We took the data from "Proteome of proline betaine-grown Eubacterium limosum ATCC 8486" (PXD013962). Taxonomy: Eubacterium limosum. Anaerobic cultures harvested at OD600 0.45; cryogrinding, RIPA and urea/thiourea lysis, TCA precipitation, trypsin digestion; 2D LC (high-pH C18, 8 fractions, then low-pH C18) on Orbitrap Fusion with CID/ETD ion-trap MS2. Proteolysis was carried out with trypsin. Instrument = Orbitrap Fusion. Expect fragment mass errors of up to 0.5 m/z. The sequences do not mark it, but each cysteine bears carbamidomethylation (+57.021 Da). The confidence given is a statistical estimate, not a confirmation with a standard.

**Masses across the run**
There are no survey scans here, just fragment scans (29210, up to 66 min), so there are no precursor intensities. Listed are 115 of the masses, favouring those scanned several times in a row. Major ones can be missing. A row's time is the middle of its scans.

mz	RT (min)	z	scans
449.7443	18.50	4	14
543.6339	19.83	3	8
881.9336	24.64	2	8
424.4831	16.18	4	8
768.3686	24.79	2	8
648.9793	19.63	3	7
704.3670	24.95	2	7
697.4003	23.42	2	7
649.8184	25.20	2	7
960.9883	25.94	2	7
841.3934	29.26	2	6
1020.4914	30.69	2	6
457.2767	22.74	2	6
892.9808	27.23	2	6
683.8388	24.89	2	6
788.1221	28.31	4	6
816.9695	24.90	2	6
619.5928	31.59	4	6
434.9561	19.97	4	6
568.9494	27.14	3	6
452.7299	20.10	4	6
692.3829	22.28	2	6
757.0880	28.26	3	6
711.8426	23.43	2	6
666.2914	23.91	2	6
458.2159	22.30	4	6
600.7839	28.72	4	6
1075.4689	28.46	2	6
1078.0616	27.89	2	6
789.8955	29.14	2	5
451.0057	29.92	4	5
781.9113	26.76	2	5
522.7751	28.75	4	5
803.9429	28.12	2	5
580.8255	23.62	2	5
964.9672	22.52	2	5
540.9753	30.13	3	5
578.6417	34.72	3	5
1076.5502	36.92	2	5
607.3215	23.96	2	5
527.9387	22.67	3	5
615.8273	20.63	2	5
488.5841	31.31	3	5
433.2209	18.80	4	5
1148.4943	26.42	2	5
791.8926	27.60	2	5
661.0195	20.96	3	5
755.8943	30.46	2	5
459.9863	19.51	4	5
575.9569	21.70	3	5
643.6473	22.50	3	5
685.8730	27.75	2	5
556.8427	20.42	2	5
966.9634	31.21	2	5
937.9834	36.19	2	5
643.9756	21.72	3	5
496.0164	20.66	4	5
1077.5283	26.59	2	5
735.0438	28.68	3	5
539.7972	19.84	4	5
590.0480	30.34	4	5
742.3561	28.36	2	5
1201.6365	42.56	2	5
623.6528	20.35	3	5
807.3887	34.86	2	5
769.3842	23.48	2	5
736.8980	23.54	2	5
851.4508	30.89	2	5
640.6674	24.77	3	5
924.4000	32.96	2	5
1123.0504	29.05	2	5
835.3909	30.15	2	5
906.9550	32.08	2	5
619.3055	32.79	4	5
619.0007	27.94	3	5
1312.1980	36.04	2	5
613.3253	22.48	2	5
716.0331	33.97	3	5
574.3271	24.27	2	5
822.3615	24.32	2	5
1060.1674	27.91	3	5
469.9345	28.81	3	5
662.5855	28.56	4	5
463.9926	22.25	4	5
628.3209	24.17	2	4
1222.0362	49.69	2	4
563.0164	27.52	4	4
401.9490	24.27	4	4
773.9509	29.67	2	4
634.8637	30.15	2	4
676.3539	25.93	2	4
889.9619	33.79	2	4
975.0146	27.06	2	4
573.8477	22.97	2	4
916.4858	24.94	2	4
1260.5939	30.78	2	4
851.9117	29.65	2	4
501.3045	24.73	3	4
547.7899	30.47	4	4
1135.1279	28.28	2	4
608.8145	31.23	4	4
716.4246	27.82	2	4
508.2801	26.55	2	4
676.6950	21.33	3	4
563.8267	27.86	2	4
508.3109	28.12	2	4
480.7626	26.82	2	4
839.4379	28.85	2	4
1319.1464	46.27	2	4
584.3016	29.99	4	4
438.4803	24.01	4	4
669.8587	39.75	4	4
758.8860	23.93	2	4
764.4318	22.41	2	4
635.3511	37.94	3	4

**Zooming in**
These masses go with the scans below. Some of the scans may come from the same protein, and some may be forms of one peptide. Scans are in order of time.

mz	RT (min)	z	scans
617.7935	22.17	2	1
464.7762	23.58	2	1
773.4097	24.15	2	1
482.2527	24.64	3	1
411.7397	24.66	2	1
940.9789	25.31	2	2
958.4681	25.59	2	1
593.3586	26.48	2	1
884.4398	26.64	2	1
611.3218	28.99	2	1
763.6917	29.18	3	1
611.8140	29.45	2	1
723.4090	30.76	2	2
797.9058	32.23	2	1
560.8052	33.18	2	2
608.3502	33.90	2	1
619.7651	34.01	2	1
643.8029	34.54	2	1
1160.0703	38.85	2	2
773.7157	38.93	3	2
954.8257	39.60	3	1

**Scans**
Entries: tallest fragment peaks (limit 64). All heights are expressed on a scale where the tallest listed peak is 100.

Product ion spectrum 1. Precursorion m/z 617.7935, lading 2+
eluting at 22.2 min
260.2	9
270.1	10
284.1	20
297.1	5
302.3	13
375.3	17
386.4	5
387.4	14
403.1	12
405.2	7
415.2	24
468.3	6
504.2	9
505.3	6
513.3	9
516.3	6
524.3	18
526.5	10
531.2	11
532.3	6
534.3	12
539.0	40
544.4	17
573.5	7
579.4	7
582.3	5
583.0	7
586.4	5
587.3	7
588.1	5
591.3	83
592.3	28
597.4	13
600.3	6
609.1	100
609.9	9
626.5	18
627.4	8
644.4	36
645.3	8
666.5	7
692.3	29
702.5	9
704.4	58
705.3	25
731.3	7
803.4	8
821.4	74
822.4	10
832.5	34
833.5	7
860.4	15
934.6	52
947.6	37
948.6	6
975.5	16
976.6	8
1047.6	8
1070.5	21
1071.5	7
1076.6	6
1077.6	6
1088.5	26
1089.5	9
Sequence: ASEDQISEDIK
Confidence: confident, 99%
Assigned peaks: y3 at 375.3; y4 at 504.2; y5 at 591.3; y6 at 704.4; y7 at 832.5; y8 at 947.6; y9 at 1076.6; y9++ at 539.0; y10++ at 582.3; b4 at 403.1; b5 at 531.2; b6 at 644.4; b7 at 731.3; b8 at 860.4; b9 at 975.5; b10 at 1088.5; b3-H2O at 270.1; b5-H2O at 513.3; b10-H2O at 1070.5; a3 or y2 at 260.2; precursor-H2O++ at 609.1; y5 iso1 at 592.3; b6 iso1 at 645.3; y6 iso1 at 705.3; y7 iso1 at 833.5; y8 iso1 at 948.6; b9 iso1 at 976.6; b10 iso1 at 1089.5

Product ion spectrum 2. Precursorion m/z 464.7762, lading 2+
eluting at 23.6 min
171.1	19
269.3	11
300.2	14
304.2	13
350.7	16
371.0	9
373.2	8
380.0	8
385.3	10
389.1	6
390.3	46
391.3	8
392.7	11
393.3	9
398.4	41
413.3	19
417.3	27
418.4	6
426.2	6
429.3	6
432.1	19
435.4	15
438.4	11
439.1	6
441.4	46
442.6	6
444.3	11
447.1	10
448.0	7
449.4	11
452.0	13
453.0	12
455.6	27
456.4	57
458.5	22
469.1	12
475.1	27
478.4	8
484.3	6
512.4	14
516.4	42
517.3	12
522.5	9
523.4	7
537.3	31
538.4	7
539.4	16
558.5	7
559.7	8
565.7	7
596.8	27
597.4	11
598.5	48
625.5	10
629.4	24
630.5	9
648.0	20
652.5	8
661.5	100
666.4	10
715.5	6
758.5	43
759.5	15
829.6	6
Sequence: VAEIVLER
Confidence: confident, 99%
Assigned peaks: y2 at 304.2; y3 at 417.3; y4 at 516.4; y5 at 629.4; y6 at 758.5; y6++ at 380.0; y7 at 829.6; b2 at 171.1; b3 at 300.2; b4 at 413.3; b5 at 512.4; b6 at 625.5; a5 at 484.3; a6 at 597.4; y3 iso1 at 418.4; y4 iso1 at 517.3; y5 iso1 at 630.5; y6 iso1 at 759.5

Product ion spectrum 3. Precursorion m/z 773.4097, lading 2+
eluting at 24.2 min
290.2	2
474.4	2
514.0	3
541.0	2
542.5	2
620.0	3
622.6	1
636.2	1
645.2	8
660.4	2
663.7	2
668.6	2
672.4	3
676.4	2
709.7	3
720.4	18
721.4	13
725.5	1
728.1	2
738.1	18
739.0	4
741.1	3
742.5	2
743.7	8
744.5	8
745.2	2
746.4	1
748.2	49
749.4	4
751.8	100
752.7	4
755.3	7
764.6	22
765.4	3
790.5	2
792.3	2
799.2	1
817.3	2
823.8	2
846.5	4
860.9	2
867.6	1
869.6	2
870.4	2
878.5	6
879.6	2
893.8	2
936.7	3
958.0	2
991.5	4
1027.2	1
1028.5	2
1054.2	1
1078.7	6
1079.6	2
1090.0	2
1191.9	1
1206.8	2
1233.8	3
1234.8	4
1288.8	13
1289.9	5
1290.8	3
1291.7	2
Sequence: KEPLSITTGLSEDR
Confidence: confident, 99%
Assigned peaks: y6 at 676.4; y8 at 878.5; y9 at 991.5; y10 at 1078.7; y12 at 1288.8; y12++ at 645.2; y13++ at 709.7; precursor-H2O++ at 764.6; y8 iso1 at 879.6; y10 iso1 at 1079.6; y12 iso1 at 1289.9

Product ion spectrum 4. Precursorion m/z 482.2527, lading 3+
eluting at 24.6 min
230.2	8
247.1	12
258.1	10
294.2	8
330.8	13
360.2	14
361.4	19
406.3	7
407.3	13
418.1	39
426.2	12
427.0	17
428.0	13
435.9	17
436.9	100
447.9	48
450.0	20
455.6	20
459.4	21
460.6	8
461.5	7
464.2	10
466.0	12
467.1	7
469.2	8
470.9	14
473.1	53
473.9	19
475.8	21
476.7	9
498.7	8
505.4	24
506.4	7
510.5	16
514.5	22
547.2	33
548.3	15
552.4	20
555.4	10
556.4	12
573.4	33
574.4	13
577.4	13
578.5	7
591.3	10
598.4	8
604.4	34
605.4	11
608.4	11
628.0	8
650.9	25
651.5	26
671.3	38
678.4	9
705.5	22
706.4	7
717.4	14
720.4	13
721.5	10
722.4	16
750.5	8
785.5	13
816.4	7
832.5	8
Sequence: KTPVFPDIENER
Confidence: confident, 99%
Assigned peaks: y3 at 418.1; y4 at 547.2; y7++ at 436.9; y8++ at 510.5; y10++ at 608.4; b2 at 230.2; b4 at 426.2; b5 at 573.4; b7 at 785.5; b8++ at 450.0; b9++ at 514.5; b5-H2O at 555.4; y4 iso1 at 548.3; b5 iso1 at 574.4

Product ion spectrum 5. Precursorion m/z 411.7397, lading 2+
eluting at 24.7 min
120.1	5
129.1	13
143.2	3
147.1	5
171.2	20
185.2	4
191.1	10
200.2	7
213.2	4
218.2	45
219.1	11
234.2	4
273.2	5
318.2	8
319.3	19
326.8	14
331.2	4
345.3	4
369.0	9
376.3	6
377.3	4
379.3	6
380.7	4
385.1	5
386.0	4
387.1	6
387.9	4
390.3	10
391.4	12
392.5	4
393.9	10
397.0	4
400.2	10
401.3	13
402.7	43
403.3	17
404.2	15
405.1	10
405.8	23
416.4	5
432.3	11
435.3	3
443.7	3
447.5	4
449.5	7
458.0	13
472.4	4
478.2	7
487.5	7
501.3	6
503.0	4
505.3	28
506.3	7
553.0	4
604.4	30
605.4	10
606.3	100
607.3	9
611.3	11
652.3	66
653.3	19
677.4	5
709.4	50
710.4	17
Sequence: LGFTGLSK
Confidence: confident, 99%
Assigned peaks: y1 at 147.1; y2 at 234.2; y4 at 404.2; y5 at 505.3; y6 at 652.3; y6++ at 326.8; y7 at 709.4; b2 at 171.2; b3 at 318.2; y1-H2O at 129.1; b4-H2O at 401.3; a2 at 143.2; precursor-H2O++ at 402.7; imm F at 120.1; y5 iso1 at 506.3; y6 iso1 at 653.3; y7 iso1 at 710.4

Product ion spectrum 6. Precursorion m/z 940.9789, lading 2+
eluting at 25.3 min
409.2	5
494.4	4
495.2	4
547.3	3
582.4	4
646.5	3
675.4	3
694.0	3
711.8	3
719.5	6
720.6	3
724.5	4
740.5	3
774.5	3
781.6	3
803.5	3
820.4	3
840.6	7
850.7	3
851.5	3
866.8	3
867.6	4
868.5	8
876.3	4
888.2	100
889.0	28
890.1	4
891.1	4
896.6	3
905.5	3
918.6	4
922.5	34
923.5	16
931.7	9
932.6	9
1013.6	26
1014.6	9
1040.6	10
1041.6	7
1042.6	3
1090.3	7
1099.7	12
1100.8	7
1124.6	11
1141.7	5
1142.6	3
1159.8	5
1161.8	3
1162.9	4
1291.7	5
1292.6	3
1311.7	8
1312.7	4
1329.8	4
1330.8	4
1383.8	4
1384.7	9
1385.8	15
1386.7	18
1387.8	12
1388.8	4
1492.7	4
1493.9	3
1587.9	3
Sequence: LQAEQGIQPLQDEHFK
Confidence: confident, 99%
Assigned peaks: y5 at 675.4; y6 at 803.5; y8 at 1013.6; y9 at 1141.7; y11 at 1311.7; y14++ at 820.4; b7 at 740.5; b8 at 868.5; b14 at 1587.9; y9-NH3 at 1124.6; b8-NH3 at 851.5; precursor-H2O++ at 931.7; y8 iso1 at 1014.6; y9 iso1 at 1142.6; y11 iso1 at 1312.7

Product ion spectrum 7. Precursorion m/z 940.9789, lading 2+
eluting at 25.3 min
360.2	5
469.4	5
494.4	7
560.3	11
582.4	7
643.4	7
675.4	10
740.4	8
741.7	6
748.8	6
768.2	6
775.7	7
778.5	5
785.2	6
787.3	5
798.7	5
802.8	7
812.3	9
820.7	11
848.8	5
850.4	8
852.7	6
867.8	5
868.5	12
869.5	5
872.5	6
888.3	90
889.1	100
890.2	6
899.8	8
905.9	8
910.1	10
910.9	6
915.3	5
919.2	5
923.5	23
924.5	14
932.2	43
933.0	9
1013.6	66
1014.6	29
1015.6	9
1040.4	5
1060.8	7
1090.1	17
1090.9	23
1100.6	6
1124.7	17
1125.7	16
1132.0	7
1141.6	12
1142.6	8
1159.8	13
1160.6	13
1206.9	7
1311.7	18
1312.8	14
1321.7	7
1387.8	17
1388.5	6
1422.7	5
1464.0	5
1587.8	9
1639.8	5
The same precursor as scan 6 and at about the same time. Recurring here: that scan's b7, b8, b14, y5, y8, y9, y11 and y14++.
Sequence: LQAEQGIQPLQDEHFK
Confidence: confident, 99%
Assigned peaks: y4 at 560.3; y5 at 675.4; y8 at 1013.6; y9 at 1141.6; y11 at 1311.7; y14 at 1639.8; y14++ at 820.7; b7 at 740.4; b8 at 868.5; b11 at 1206.9; b12 at 1321.7; b14 at 1587.8; y9-NH3 at 1124.7; b8-H2O at 850.4; b10-H2O at 1060.8; precursor-H2O++ at 932.2; b8 iso1 at 869.5; y8 iso1 at 1014.6; y9 iso1 at 1142.6; y11 iso1 at 1312.8

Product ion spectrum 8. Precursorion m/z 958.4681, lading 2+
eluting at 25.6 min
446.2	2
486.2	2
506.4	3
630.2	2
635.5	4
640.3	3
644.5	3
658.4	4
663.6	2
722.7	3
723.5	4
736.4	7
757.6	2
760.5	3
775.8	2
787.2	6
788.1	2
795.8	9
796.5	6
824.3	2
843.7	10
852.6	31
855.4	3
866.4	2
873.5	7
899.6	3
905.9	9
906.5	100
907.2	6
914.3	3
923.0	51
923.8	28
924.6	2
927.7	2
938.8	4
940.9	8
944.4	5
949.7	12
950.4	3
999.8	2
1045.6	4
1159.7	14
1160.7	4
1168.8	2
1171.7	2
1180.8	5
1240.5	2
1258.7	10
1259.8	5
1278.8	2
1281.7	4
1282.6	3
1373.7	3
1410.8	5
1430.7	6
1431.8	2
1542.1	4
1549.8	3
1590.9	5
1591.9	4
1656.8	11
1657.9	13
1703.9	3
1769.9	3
Sequence: VIICGDVNTAHTEMDLK
Confidence: confident, 99%
Assigned peaks: y4 at 506.4; y5 at 635.5; y6 at 736.4; y7 at 873.5; y9 at 1045.6; y10 at 1159.7; y11 at 1258.7; y12 at 1373.7; y13 at 1430.7; y14 at 1590.9; y14++ at 795.8; y15 at 1703.9; y15++ at 852.6; b4 at 486.2; b6 at 658.4; b7 at 757.6; b11 at 1180.8; b12 at 1281.7; b13 at 1410.8; b15 at 1656.8; b16 at 1769.9; y11-H2O at 1240.5; y15-H2O++ at 843.7; b6-H2O at 640.3; precursor-H2O++ at 949.7; y10 iso1 at 1160.7; y11 iso1 at 1259.8; b12 iso1 at 1282.6; y13 iso1 at 1431.8; y14 iso1 at 1591.9; b15 iso1 at 1657.9

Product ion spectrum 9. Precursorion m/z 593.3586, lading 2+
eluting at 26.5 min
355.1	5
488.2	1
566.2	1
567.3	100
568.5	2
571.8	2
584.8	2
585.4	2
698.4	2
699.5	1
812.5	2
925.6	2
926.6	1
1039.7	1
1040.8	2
Sequence: RIFPAINLNK
Confidence: confident, 99%
Assigned peaks: b5 at 585.4; b7 at 812.5; b8 at 925.6; b9 at 1039.7; b5-H2O at 567.3; b5-H2O iso1 at 568.5; b8 iso1 at 926.6

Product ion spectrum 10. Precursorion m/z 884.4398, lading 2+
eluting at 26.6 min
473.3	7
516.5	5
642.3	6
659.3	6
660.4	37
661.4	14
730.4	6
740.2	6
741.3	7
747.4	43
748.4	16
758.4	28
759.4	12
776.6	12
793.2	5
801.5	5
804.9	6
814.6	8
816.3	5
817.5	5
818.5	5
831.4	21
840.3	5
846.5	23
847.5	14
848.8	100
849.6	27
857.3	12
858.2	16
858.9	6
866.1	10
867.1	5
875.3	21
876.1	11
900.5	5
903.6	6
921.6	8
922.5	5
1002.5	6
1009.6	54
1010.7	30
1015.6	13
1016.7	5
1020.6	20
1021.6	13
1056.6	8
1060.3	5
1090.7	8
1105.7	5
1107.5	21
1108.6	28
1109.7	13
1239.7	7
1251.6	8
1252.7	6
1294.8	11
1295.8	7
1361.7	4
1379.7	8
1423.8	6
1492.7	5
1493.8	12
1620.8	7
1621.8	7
Sequence: SQQEWVYVSGSQIQK with an M+1 precursor
Confidence: confident, 99%
Assigned peaks: y4 at 516.5; y6 at 660.4; y7 at 747.4; y8 at 846.5; y9 at 1009.6; y10 at 1108.6; y11 at 1294.8; y12 at 1423.8; y13++ at 776.6; b4 at 473.3; b5 at 659.3; b6 at 758.4; b8 at 1020.6; b9 at 1107.5; b11 at 1251.6; b12 at 1379.7; b13 at 1492.7; b14 at 1620.8; y14-H2O++ at 831.4; b5-NH3 at 642.3; b6-NH3 at 741.3; b8-H2O at 1002.5; b12-H2O at 1361.7; precursor-H2O++ at 875.3; y6 iso1 at 661.4; y7 iso1 at 748.4; b6 iso1 at 759.4; y8 iso1 at 847.5; y9 iso1 at 1010.7; b8 iso1 at 1021.6; y10 iso1 at 1109.7; b11 iso1 at 1252.7; y11 iso1 at 1295.8; b14 iso1 at 1621.8

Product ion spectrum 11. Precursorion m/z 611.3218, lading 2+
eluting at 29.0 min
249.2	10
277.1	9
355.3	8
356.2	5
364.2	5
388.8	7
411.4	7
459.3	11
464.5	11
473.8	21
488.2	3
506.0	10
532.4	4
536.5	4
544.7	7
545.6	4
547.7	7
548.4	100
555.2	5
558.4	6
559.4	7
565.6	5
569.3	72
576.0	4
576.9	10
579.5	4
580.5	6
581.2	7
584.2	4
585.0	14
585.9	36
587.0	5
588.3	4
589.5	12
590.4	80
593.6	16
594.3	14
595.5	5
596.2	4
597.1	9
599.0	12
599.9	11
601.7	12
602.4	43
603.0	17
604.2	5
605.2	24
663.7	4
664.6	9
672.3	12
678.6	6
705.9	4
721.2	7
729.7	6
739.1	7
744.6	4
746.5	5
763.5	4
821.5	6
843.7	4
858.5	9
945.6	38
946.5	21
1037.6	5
Sequence: LYSWNVNGIR
Confidence: confident, 99%
Assigned peaks: y4 at 459.3; y5 at 558.4; y6 at 672.3; y7 at 858.5; y8 at 945.6; b2 at 277.1; b3 at 364.2; b6 at 763.5; y8-H2O++ at 464.5; b4-H2O at 532.4; b6-NH3 at 746.5; a2 at 249.2; precursor-H2O++ at 602.4; y8 iso1 at 946.5

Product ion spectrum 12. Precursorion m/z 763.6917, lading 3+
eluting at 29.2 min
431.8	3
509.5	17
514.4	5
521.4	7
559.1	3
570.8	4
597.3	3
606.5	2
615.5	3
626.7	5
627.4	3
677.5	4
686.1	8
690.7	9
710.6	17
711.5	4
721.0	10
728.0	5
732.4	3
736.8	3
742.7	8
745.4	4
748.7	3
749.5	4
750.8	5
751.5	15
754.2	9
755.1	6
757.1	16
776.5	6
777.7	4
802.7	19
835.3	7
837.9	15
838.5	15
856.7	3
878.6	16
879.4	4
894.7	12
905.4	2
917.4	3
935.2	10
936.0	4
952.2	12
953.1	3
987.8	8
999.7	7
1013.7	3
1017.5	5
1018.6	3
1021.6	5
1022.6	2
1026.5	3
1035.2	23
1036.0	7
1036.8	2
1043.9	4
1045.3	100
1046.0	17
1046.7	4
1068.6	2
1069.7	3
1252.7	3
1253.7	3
Sequence: SIDADIAYSTFDQPPENHIR
Confidence: fairly confident, 90%
Assigned peaks: y10 at 1252.7; y11++ at 677.5; y12++ at 721.0; y14++ at 837.9; y15++ at 894.7; y16++ at 952.2; y18++ at 1045.3; b6-H2O at 597.3; y13++ or b15-H2O++ at 802.7; y10 iso1 at 1253.7

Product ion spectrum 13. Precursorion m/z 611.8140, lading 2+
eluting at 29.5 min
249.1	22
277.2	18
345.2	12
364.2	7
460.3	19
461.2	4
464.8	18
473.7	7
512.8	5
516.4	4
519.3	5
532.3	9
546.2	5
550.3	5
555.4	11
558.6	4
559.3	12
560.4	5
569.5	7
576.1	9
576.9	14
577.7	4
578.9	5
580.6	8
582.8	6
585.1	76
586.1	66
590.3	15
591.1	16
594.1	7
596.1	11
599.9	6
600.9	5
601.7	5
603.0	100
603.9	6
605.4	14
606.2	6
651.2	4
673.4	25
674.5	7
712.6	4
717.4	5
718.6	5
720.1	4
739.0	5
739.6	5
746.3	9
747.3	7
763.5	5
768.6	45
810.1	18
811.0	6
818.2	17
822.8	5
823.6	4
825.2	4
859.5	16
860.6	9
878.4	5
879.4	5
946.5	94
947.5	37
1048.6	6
Relative to scan 11, this peptide measures about 0.98 Da heavier. Recurring here: that scan's b2, b3 and b6.
Sequence: LYSWNVN[+0.9840]GIR
Confidence: confident, 99%
Assigned peaks: y3 at 345.2; y4 at 460.3; y5 at 559.3; y6 at 673.4; y7 at 859.5; y8 at 946.5; y9++ at 555.4; b2 at 277.2; b3 at 364.2; b4 at 550.3; b6 at 763.5; b7 at 878.4; b9 at 1048.6; y8-H2O++ at 464.8; b4-H2O at 532.3; b6-NH3 at 746.3; a2 at 249.1; precursor-H2O++ at 603.0; y4 iso1 at 461.2; y5 iso1 at 560.4; y6 iso1 at 674.5; y7 iso1 at 860.6; y8 iso1 at 947.5

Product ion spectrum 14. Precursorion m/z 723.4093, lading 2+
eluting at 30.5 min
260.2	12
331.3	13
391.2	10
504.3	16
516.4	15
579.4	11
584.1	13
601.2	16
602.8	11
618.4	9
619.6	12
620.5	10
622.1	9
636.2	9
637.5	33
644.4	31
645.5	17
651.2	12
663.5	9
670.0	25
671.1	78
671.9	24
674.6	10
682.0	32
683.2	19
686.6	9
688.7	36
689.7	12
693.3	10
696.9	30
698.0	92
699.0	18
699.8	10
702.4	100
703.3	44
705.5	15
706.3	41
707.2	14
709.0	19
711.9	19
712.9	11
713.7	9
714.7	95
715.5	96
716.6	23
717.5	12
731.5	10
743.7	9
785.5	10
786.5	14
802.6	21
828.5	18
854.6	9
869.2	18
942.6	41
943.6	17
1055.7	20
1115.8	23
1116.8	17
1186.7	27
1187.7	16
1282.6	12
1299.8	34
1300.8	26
Sequence: TAFALNLAQNAALK
Confidence: confident, 99%
Assigned peaks: y2 at 260.2; y3 at 331.3; y5 at 516.4; y6 at 644.4; y7 at 715.5; y8 at 828.5; y9 at 942.6; y10 at 1055.7; y12++ at 637.5; b4 at 391.2; b5 at 504.3; b6 at 618.4; b7 at 731.5; b8 at 802.6; b11 at 1115.8; b12 at 1186.7; b13 at 1299.8; b8-NH3 at 785.5; precursor-H2O++ at 714.7; y6 iso1 at 645.5; y7 iso1 at 716.6; y9 iso1 at 943.6; b11 iso1 at 1116.8; b12 iso1 at 1187.7; b13 iso1 at 1300.8

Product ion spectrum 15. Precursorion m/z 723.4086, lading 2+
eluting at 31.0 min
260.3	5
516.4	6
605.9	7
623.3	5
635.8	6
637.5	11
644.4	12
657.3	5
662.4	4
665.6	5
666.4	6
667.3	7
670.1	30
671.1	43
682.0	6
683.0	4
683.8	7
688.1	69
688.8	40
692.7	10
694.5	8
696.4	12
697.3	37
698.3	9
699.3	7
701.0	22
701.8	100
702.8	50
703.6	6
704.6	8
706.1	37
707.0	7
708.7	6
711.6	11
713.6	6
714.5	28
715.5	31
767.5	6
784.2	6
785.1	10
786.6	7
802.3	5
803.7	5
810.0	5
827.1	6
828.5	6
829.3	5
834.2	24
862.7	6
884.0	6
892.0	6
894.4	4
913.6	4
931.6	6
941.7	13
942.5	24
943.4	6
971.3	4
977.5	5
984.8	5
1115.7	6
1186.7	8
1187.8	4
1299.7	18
Same precursor as scan 14 and at about the same time. Shared peaks include scan 14's b13, y2, y5, y6, y7, y8, y9 and y12++.
Sequence: TAFALNLAQNAALK
Confidence: confident, 99%
Assigned peaks: y2 at 260.3; y5 at 516.4; y6 at 644.4; y7 at 715.5; y8 at 828.5; y9 at 942.5; y12++ at 637.5; b8 at 802.3; b11 at 1115.7; b12 at 1186.7; b13 at 1299.7; b9-NH3 at 913.6; precursor-H2O++ at 714.5; y9 iso1 at 943.4; b12 iso1 at 1187.8

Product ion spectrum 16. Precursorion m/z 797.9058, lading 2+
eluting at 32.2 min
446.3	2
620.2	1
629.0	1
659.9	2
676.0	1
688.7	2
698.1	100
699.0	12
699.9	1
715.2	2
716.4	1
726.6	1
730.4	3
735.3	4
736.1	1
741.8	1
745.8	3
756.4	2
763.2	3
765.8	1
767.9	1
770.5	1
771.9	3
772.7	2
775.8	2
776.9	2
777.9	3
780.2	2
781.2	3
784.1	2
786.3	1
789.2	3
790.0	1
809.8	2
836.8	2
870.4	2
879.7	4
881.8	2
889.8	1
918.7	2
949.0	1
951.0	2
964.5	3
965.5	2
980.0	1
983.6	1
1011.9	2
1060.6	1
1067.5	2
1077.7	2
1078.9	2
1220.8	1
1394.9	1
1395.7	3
Sequence: SIPGYLSFFHAAER
Confidence: fairly confident, 90%
Assigned peaks: y4 at 446.3; y6 at 730.4; y8 at 964.5; y9 at 1077.7; y12++ at 698.1; y8 iso1 at 965.5

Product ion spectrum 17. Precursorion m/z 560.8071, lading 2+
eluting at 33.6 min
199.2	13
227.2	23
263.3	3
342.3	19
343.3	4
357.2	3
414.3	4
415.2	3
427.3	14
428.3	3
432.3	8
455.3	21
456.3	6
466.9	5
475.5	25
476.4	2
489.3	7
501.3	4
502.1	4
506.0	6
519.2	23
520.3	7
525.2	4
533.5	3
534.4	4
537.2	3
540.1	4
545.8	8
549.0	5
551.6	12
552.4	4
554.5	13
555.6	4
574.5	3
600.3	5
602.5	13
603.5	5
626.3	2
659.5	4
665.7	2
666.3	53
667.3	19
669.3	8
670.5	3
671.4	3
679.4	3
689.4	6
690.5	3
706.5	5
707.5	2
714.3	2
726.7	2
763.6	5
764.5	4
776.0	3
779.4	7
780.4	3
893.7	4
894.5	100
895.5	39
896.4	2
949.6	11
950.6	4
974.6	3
Sequence: IIDIFSPMGK
Confidence: confident, 99%
Assigned peaks: y4 at 432.3; y5 at 519.2; y6 at 666.3; y7 at 779.4; y8 at 894.5; b2 at 227.2; b3 at 342.3; b4 at 455.3; b5 at 602.5; b6 at 689.4; b9 at 974.6; y4-H2O at 414.3; y5-H2O at 501.3; a2 at 199.2; a4 at 427.3; precursor-H2O++ at 551.6; b4 iso1 at 456.3; y5 iso1 at 520.3; b5 iso1 at 603.5; y6 iso1 at 667.3; b6 iso1 at 690.5; y7 iso1 at 780.4; y8 iso1 at 895.5

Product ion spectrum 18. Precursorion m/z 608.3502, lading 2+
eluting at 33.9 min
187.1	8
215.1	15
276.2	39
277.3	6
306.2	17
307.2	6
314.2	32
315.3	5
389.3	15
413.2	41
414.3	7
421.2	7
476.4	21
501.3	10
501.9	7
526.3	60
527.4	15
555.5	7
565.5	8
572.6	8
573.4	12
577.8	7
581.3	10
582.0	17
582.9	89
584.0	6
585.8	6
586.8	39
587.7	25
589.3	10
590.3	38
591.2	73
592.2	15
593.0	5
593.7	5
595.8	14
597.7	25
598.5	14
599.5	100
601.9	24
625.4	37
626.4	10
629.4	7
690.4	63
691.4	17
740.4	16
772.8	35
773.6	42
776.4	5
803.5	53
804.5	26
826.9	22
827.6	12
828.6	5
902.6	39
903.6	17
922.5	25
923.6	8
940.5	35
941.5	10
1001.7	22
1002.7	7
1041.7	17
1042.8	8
Sequence: DVVVLVDSLTR
Confidence: confident, 99%
Assigned peaks: y2 at 276.2; y3 at 389.3; y4 at 476.4; y5 at 591.2; y6 at 690.4; y7 at 803.5; y8 at 902.6; y9 at 1001.7; y9++ at 501.3; b2 at 215.1; b3 at 314.2; b4 at 413.2; b5 at 526.3; b6 at 625.4; b7 at 740.4; b8 at 827.6; b9 at 940.5; b10 at 1041.7; y5-H2O at 573.4; b9-H2O at 922.5; a2 at 187.1; precursor-H2O++ at 599.5; b4 iso1 at 414.3; b5 iso1 at 527.4; y5 iso1 at 592.2; b6 iso1 at 626.4; y6 iso1 at 691.4; y7 iso1 at 804.5; b8 iso1 at 828.6; y8 iso1 at 903.6; b9 iso1 at 941.5; y9 iso1 at 1002.7; b10 iso1 at 1042.8

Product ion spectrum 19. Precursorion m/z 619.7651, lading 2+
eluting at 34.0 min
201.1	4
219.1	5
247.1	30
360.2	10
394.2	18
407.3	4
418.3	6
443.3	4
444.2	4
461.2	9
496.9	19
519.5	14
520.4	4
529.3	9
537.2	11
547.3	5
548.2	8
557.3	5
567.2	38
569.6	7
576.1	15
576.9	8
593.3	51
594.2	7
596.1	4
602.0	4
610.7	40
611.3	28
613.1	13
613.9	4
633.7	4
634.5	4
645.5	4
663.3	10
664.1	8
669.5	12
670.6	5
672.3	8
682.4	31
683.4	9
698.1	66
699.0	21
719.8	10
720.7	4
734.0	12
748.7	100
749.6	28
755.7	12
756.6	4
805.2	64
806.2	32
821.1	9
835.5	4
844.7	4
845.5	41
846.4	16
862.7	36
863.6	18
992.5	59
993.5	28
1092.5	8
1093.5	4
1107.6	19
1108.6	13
Sequence: MDFYDCFLK
Confidence: confident, 99%
Assigned peaks: y3 at 407.3; y4 at 567.2; y5 at 682.4; y6 at 845.5; y7 at 992.5; y7++ at 496.9; y8 at 1107.6; b2 at 247.1; b3 at 394.2; b4 at 557.3; b5 at 672.3; b8 at 1092.5; a2 at 219.1; a4 at 529.3; precursor-H2O++ at 610.7; y5 iso1 at 683.4; y6 iso1 at 846.4; y7 iso1 at 993.5; b8 iso1 at 1093.5; y8 iso1 at 1108.6

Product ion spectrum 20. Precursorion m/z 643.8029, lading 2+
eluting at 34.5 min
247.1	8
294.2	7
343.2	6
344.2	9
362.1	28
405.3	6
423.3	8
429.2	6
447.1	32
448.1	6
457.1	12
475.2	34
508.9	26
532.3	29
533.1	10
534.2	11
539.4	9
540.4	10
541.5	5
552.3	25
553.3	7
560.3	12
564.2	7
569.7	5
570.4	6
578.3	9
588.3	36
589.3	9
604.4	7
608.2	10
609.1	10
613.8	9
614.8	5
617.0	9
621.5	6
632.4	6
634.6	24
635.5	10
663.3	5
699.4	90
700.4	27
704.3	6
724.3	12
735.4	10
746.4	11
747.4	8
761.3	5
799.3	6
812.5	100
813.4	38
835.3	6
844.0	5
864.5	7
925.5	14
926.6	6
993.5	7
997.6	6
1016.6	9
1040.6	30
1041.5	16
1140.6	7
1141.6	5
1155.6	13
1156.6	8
Sequence: MDDIIFEEFK
Confidence: confident, 99%
Assigned peaks: y2 at 294.2; y3 at 423.3; y4 at 552.3; y5 at 699.4; y6 at 812.5; y7 at 925.5; y8 at 1040.6; y9 at 1155.6; y9++ at 578.3; b2 at 247.1; b3 at 362.1; b4 at 475.2; b5 at 588.3; b6 at 735.4; b7 at 864.5; b8 at 993.5; b9 at 1140.6; y3-H2O at 405.3; y4-H2O at 534.2; b3-H2O at 344.2; b4-H2O at 457.1; b5-H2O at 570.4; a4 at 447.1; a5 at 560.3; precursor-H2O++ at 634.6; y4 iso1 at 553.3; b5 iso1 at 589.3; y5 iso1 at 700.4; y6 iso1 at 813.4; y7 iso1 at 926.6; y8 iso1 at 1041.5; b9 iso1 at 1141.6; y9 iso1 at 1156.6

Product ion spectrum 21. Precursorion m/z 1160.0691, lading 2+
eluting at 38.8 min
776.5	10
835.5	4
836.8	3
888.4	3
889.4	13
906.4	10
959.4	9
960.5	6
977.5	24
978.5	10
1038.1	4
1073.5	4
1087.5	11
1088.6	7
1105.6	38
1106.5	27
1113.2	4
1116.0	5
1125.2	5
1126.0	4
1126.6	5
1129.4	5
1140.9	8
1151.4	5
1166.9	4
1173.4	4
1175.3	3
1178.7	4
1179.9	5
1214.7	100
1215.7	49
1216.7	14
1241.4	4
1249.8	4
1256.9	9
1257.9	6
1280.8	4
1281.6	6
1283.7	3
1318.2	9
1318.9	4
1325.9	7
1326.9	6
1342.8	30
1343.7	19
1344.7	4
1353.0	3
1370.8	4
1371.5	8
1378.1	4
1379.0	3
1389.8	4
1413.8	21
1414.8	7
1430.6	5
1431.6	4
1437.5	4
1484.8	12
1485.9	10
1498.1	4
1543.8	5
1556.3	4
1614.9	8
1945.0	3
Sequence: GFTDWVEAAQPDILCLQEVK
Confidence: fairly confident, 90%
Assigned peaks: y6 at 776.5; y10 at 1214.7; y11 at 1342.8; y12 at 1413.8; y13 at 1484.8; b7 at 835.5; b8 at 906.4; b9 at 977.5; b10 at 1105.6; b13 at 1430.6; b14 at 1543.8; b17 at 1945.0; b8-H2O at 888.4; b9-H2O at 959.4; b10-H2O at 1087.5; b8-NH3 or y7 at 889.4; b9 iso1 at 978.5; b10 iso1 at 1106.5; y10 iso1 at 1215.7; y11 iso1 at 1343.7; y12 iso1 at 1414.8; b13 iso1 at 1431.6; y13 iso1 at 1485.9

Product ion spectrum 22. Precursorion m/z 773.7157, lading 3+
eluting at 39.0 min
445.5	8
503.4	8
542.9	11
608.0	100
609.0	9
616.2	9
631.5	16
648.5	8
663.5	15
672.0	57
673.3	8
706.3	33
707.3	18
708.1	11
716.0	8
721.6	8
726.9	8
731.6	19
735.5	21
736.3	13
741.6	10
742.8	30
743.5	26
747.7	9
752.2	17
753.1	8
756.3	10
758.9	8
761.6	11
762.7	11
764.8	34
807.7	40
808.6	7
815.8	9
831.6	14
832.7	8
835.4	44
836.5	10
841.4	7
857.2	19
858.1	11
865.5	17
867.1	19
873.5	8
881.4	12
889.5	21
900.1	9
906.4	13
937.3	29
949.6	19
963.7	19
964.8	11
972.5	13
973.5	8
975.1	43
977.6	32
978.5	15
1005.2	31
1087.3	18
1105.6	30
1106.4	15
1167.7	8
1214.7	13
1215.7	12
Same neutral mass as scan 21, in a different charge state and at about the same time. Shared peaks include scan 21's b7, b8, b9, b10 and y10.
Sequence: GFTDWVEAAQPDILCLQEVK
Confidence: confident, 99%
Assigned peaks: y4 at 503.4; y7 at 889.5; y7++ at 445.5; y10 at 1214.7; y10++ at 608.0; y11++ at 672.0; y13++ at 742.8; y14++ at 807.7; y15++ at 857.2; b6 at 706.3; b7 at 835.4; b8 at 906.4; b9 at 977.6; b10 at 1105.6; b13++ at 716.0; b19++ at 1087.3; b16-H2O++ at 900.1; b6 iso1 at 707.3; b7 iso1 at 836.5; b9 iso1 at 978.5; b10 iso1 at 1106.4

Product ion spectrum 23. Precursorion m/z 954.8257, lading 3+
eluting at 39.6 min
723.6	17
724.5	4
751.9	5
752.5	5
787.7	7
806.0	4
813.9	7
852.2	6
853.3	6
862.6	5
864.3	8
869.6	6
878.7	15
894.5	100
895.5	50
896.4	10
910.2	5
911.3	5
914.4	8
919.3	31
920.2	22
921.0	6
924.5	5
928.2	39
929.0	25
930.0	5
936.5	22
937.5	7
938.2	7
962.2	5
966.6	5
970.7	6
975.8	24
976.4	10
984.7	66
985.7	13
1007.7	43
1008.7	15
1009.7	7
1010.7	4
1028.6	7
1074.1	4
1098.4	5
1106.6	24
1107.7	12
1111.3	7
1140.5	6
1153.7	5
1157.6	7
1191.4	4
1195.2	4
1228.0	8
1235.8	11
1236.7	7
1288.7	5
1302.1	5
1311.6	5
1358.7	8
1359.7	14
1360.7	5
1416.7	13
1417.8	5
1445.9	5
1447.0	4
Sequence: IKDNIEDSIEMAGPLEVLPEGFGFIK with an M+1 precursor
Confidence: fairly confident, 90%
Assigned peaks: y8 at 894.5; y9 at 1007.7; y10 at 1106.6; y11 at 1235.8; y13 at 1445.9; y13++ at 723.6; b9 at 1028.6; b10 at 1157.6; b11 at 1288.7; b12 at 1359.7; b13 at 1416.7; b16++ at 878.7; b17++ at 928.2; b18++ at 984.7; b25++ at 1358.7; b18-H2O++ at 975.8; y8 iso1 at 895.5; y9 iso1 at 1008.7; y10 iso1 at 1107.7; y11 iso1 at 1236.7; b12 iso1 at 1360.7; b13 iso1 at 1417.8; y13 iso1 at 1447.0

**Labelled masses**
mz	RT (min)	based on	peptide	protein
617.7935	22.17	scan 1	ASEDQISEDIK	Exodeoxyribonuclease III (A0AAC9W1Q6)
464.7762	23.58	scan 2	VAEIVLER	rho
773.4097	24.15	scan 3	KEPLSITTGLSEDR	Exodeoxyribonuclease III (A0AAC9W1Q6)
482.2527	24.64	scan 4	KTPVFPDIENER	NAD-dependent epimerase (A0AAC9W4S2)
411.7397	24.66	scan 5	LGFTGLSK	rho
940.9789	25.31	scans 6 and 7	LQAEQGIQPLQDEHFK	NAD-dependent epimerase (A0AAC9W4S2)
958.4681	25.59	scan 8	VIICGDVNTAHTEMDLK	Exodeoxyribonuclease III (A0AAC9W1Q6)
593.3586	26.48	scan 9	RIFPAINLNK	rho
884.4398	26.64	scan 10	SQQEWVYVSGSQIQK with an M+1 precursor	rho
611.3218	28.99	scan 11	LYSWNVNGIR	Exodeoxyribonuclease III (A0AAC9W1Q6)
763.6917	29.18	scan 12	SIDADIAYSTFDQPPENHIR	rho
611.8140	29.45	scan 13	LYSWNVN[+0.9840]GIR	Exodeoxyribonuclease III (A0AAC9W1Q6)
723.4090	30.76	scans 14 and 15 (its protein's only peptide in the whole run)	TAFALNLAQNAALK	Replicative DNA helicase (A0AAC9QRT5) (rests on one peptide)
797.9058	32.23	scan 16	SIPGYLSFFHAAER	Exodeoxyribonuclease III (A0AAC9W1Q6)
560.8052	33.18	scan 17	IIDIFSPMGK	rho
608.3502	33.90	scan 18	DVVVLVDSLTR	rho
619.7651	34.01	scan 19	MDFYDCFLK	Exodeoxyribonuclease III (A0AAC9W1Q6)
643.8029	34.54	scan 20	MDDIIFEEFK	rho
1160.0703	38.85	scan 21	GFTDWVEAAQPDILCLQEVK	Exodeoxyribonuclease III (A0AAC9W1Q6)
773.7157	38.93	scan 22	GFTDWVEAAQPDILCLQEVK	Exodeoxyribonuclease III (A0AAC9W1Q6)
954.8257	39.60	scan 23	IKDNIEDSIEMAGPLEVLPEGFGFIK with an M+1 precursor	rho

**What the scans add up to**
- Scans 1, 3, 8, 11, 13, 16, 19, 21 and 22: 7 peptides of Exodeoxyribonuclease III (B2M23_01250, A0AAC9W1Q6). These scans cover residues 3-12, 18-62, 74-87, 123-131 and 143-159 of its 254 residues.
- Scans 2, 5, 9, 10, 12, 17, 18, 20 and 23: 9 peptides of Transcription termination factor Rho (rho, A0AAC9QTK4). These scans cover residues 21-28, 144-169, 175-189, 356-365, 417-444, 454-464, 522-531 and 548-557 of its 617 residues.
- Scans 4, 6 and 7: 2 peptides of NAD-dependent epimerase (B2M23_18700, A0AAC9W4S2). These scans cover residues 130-145 and 172-183 of its 291 residues.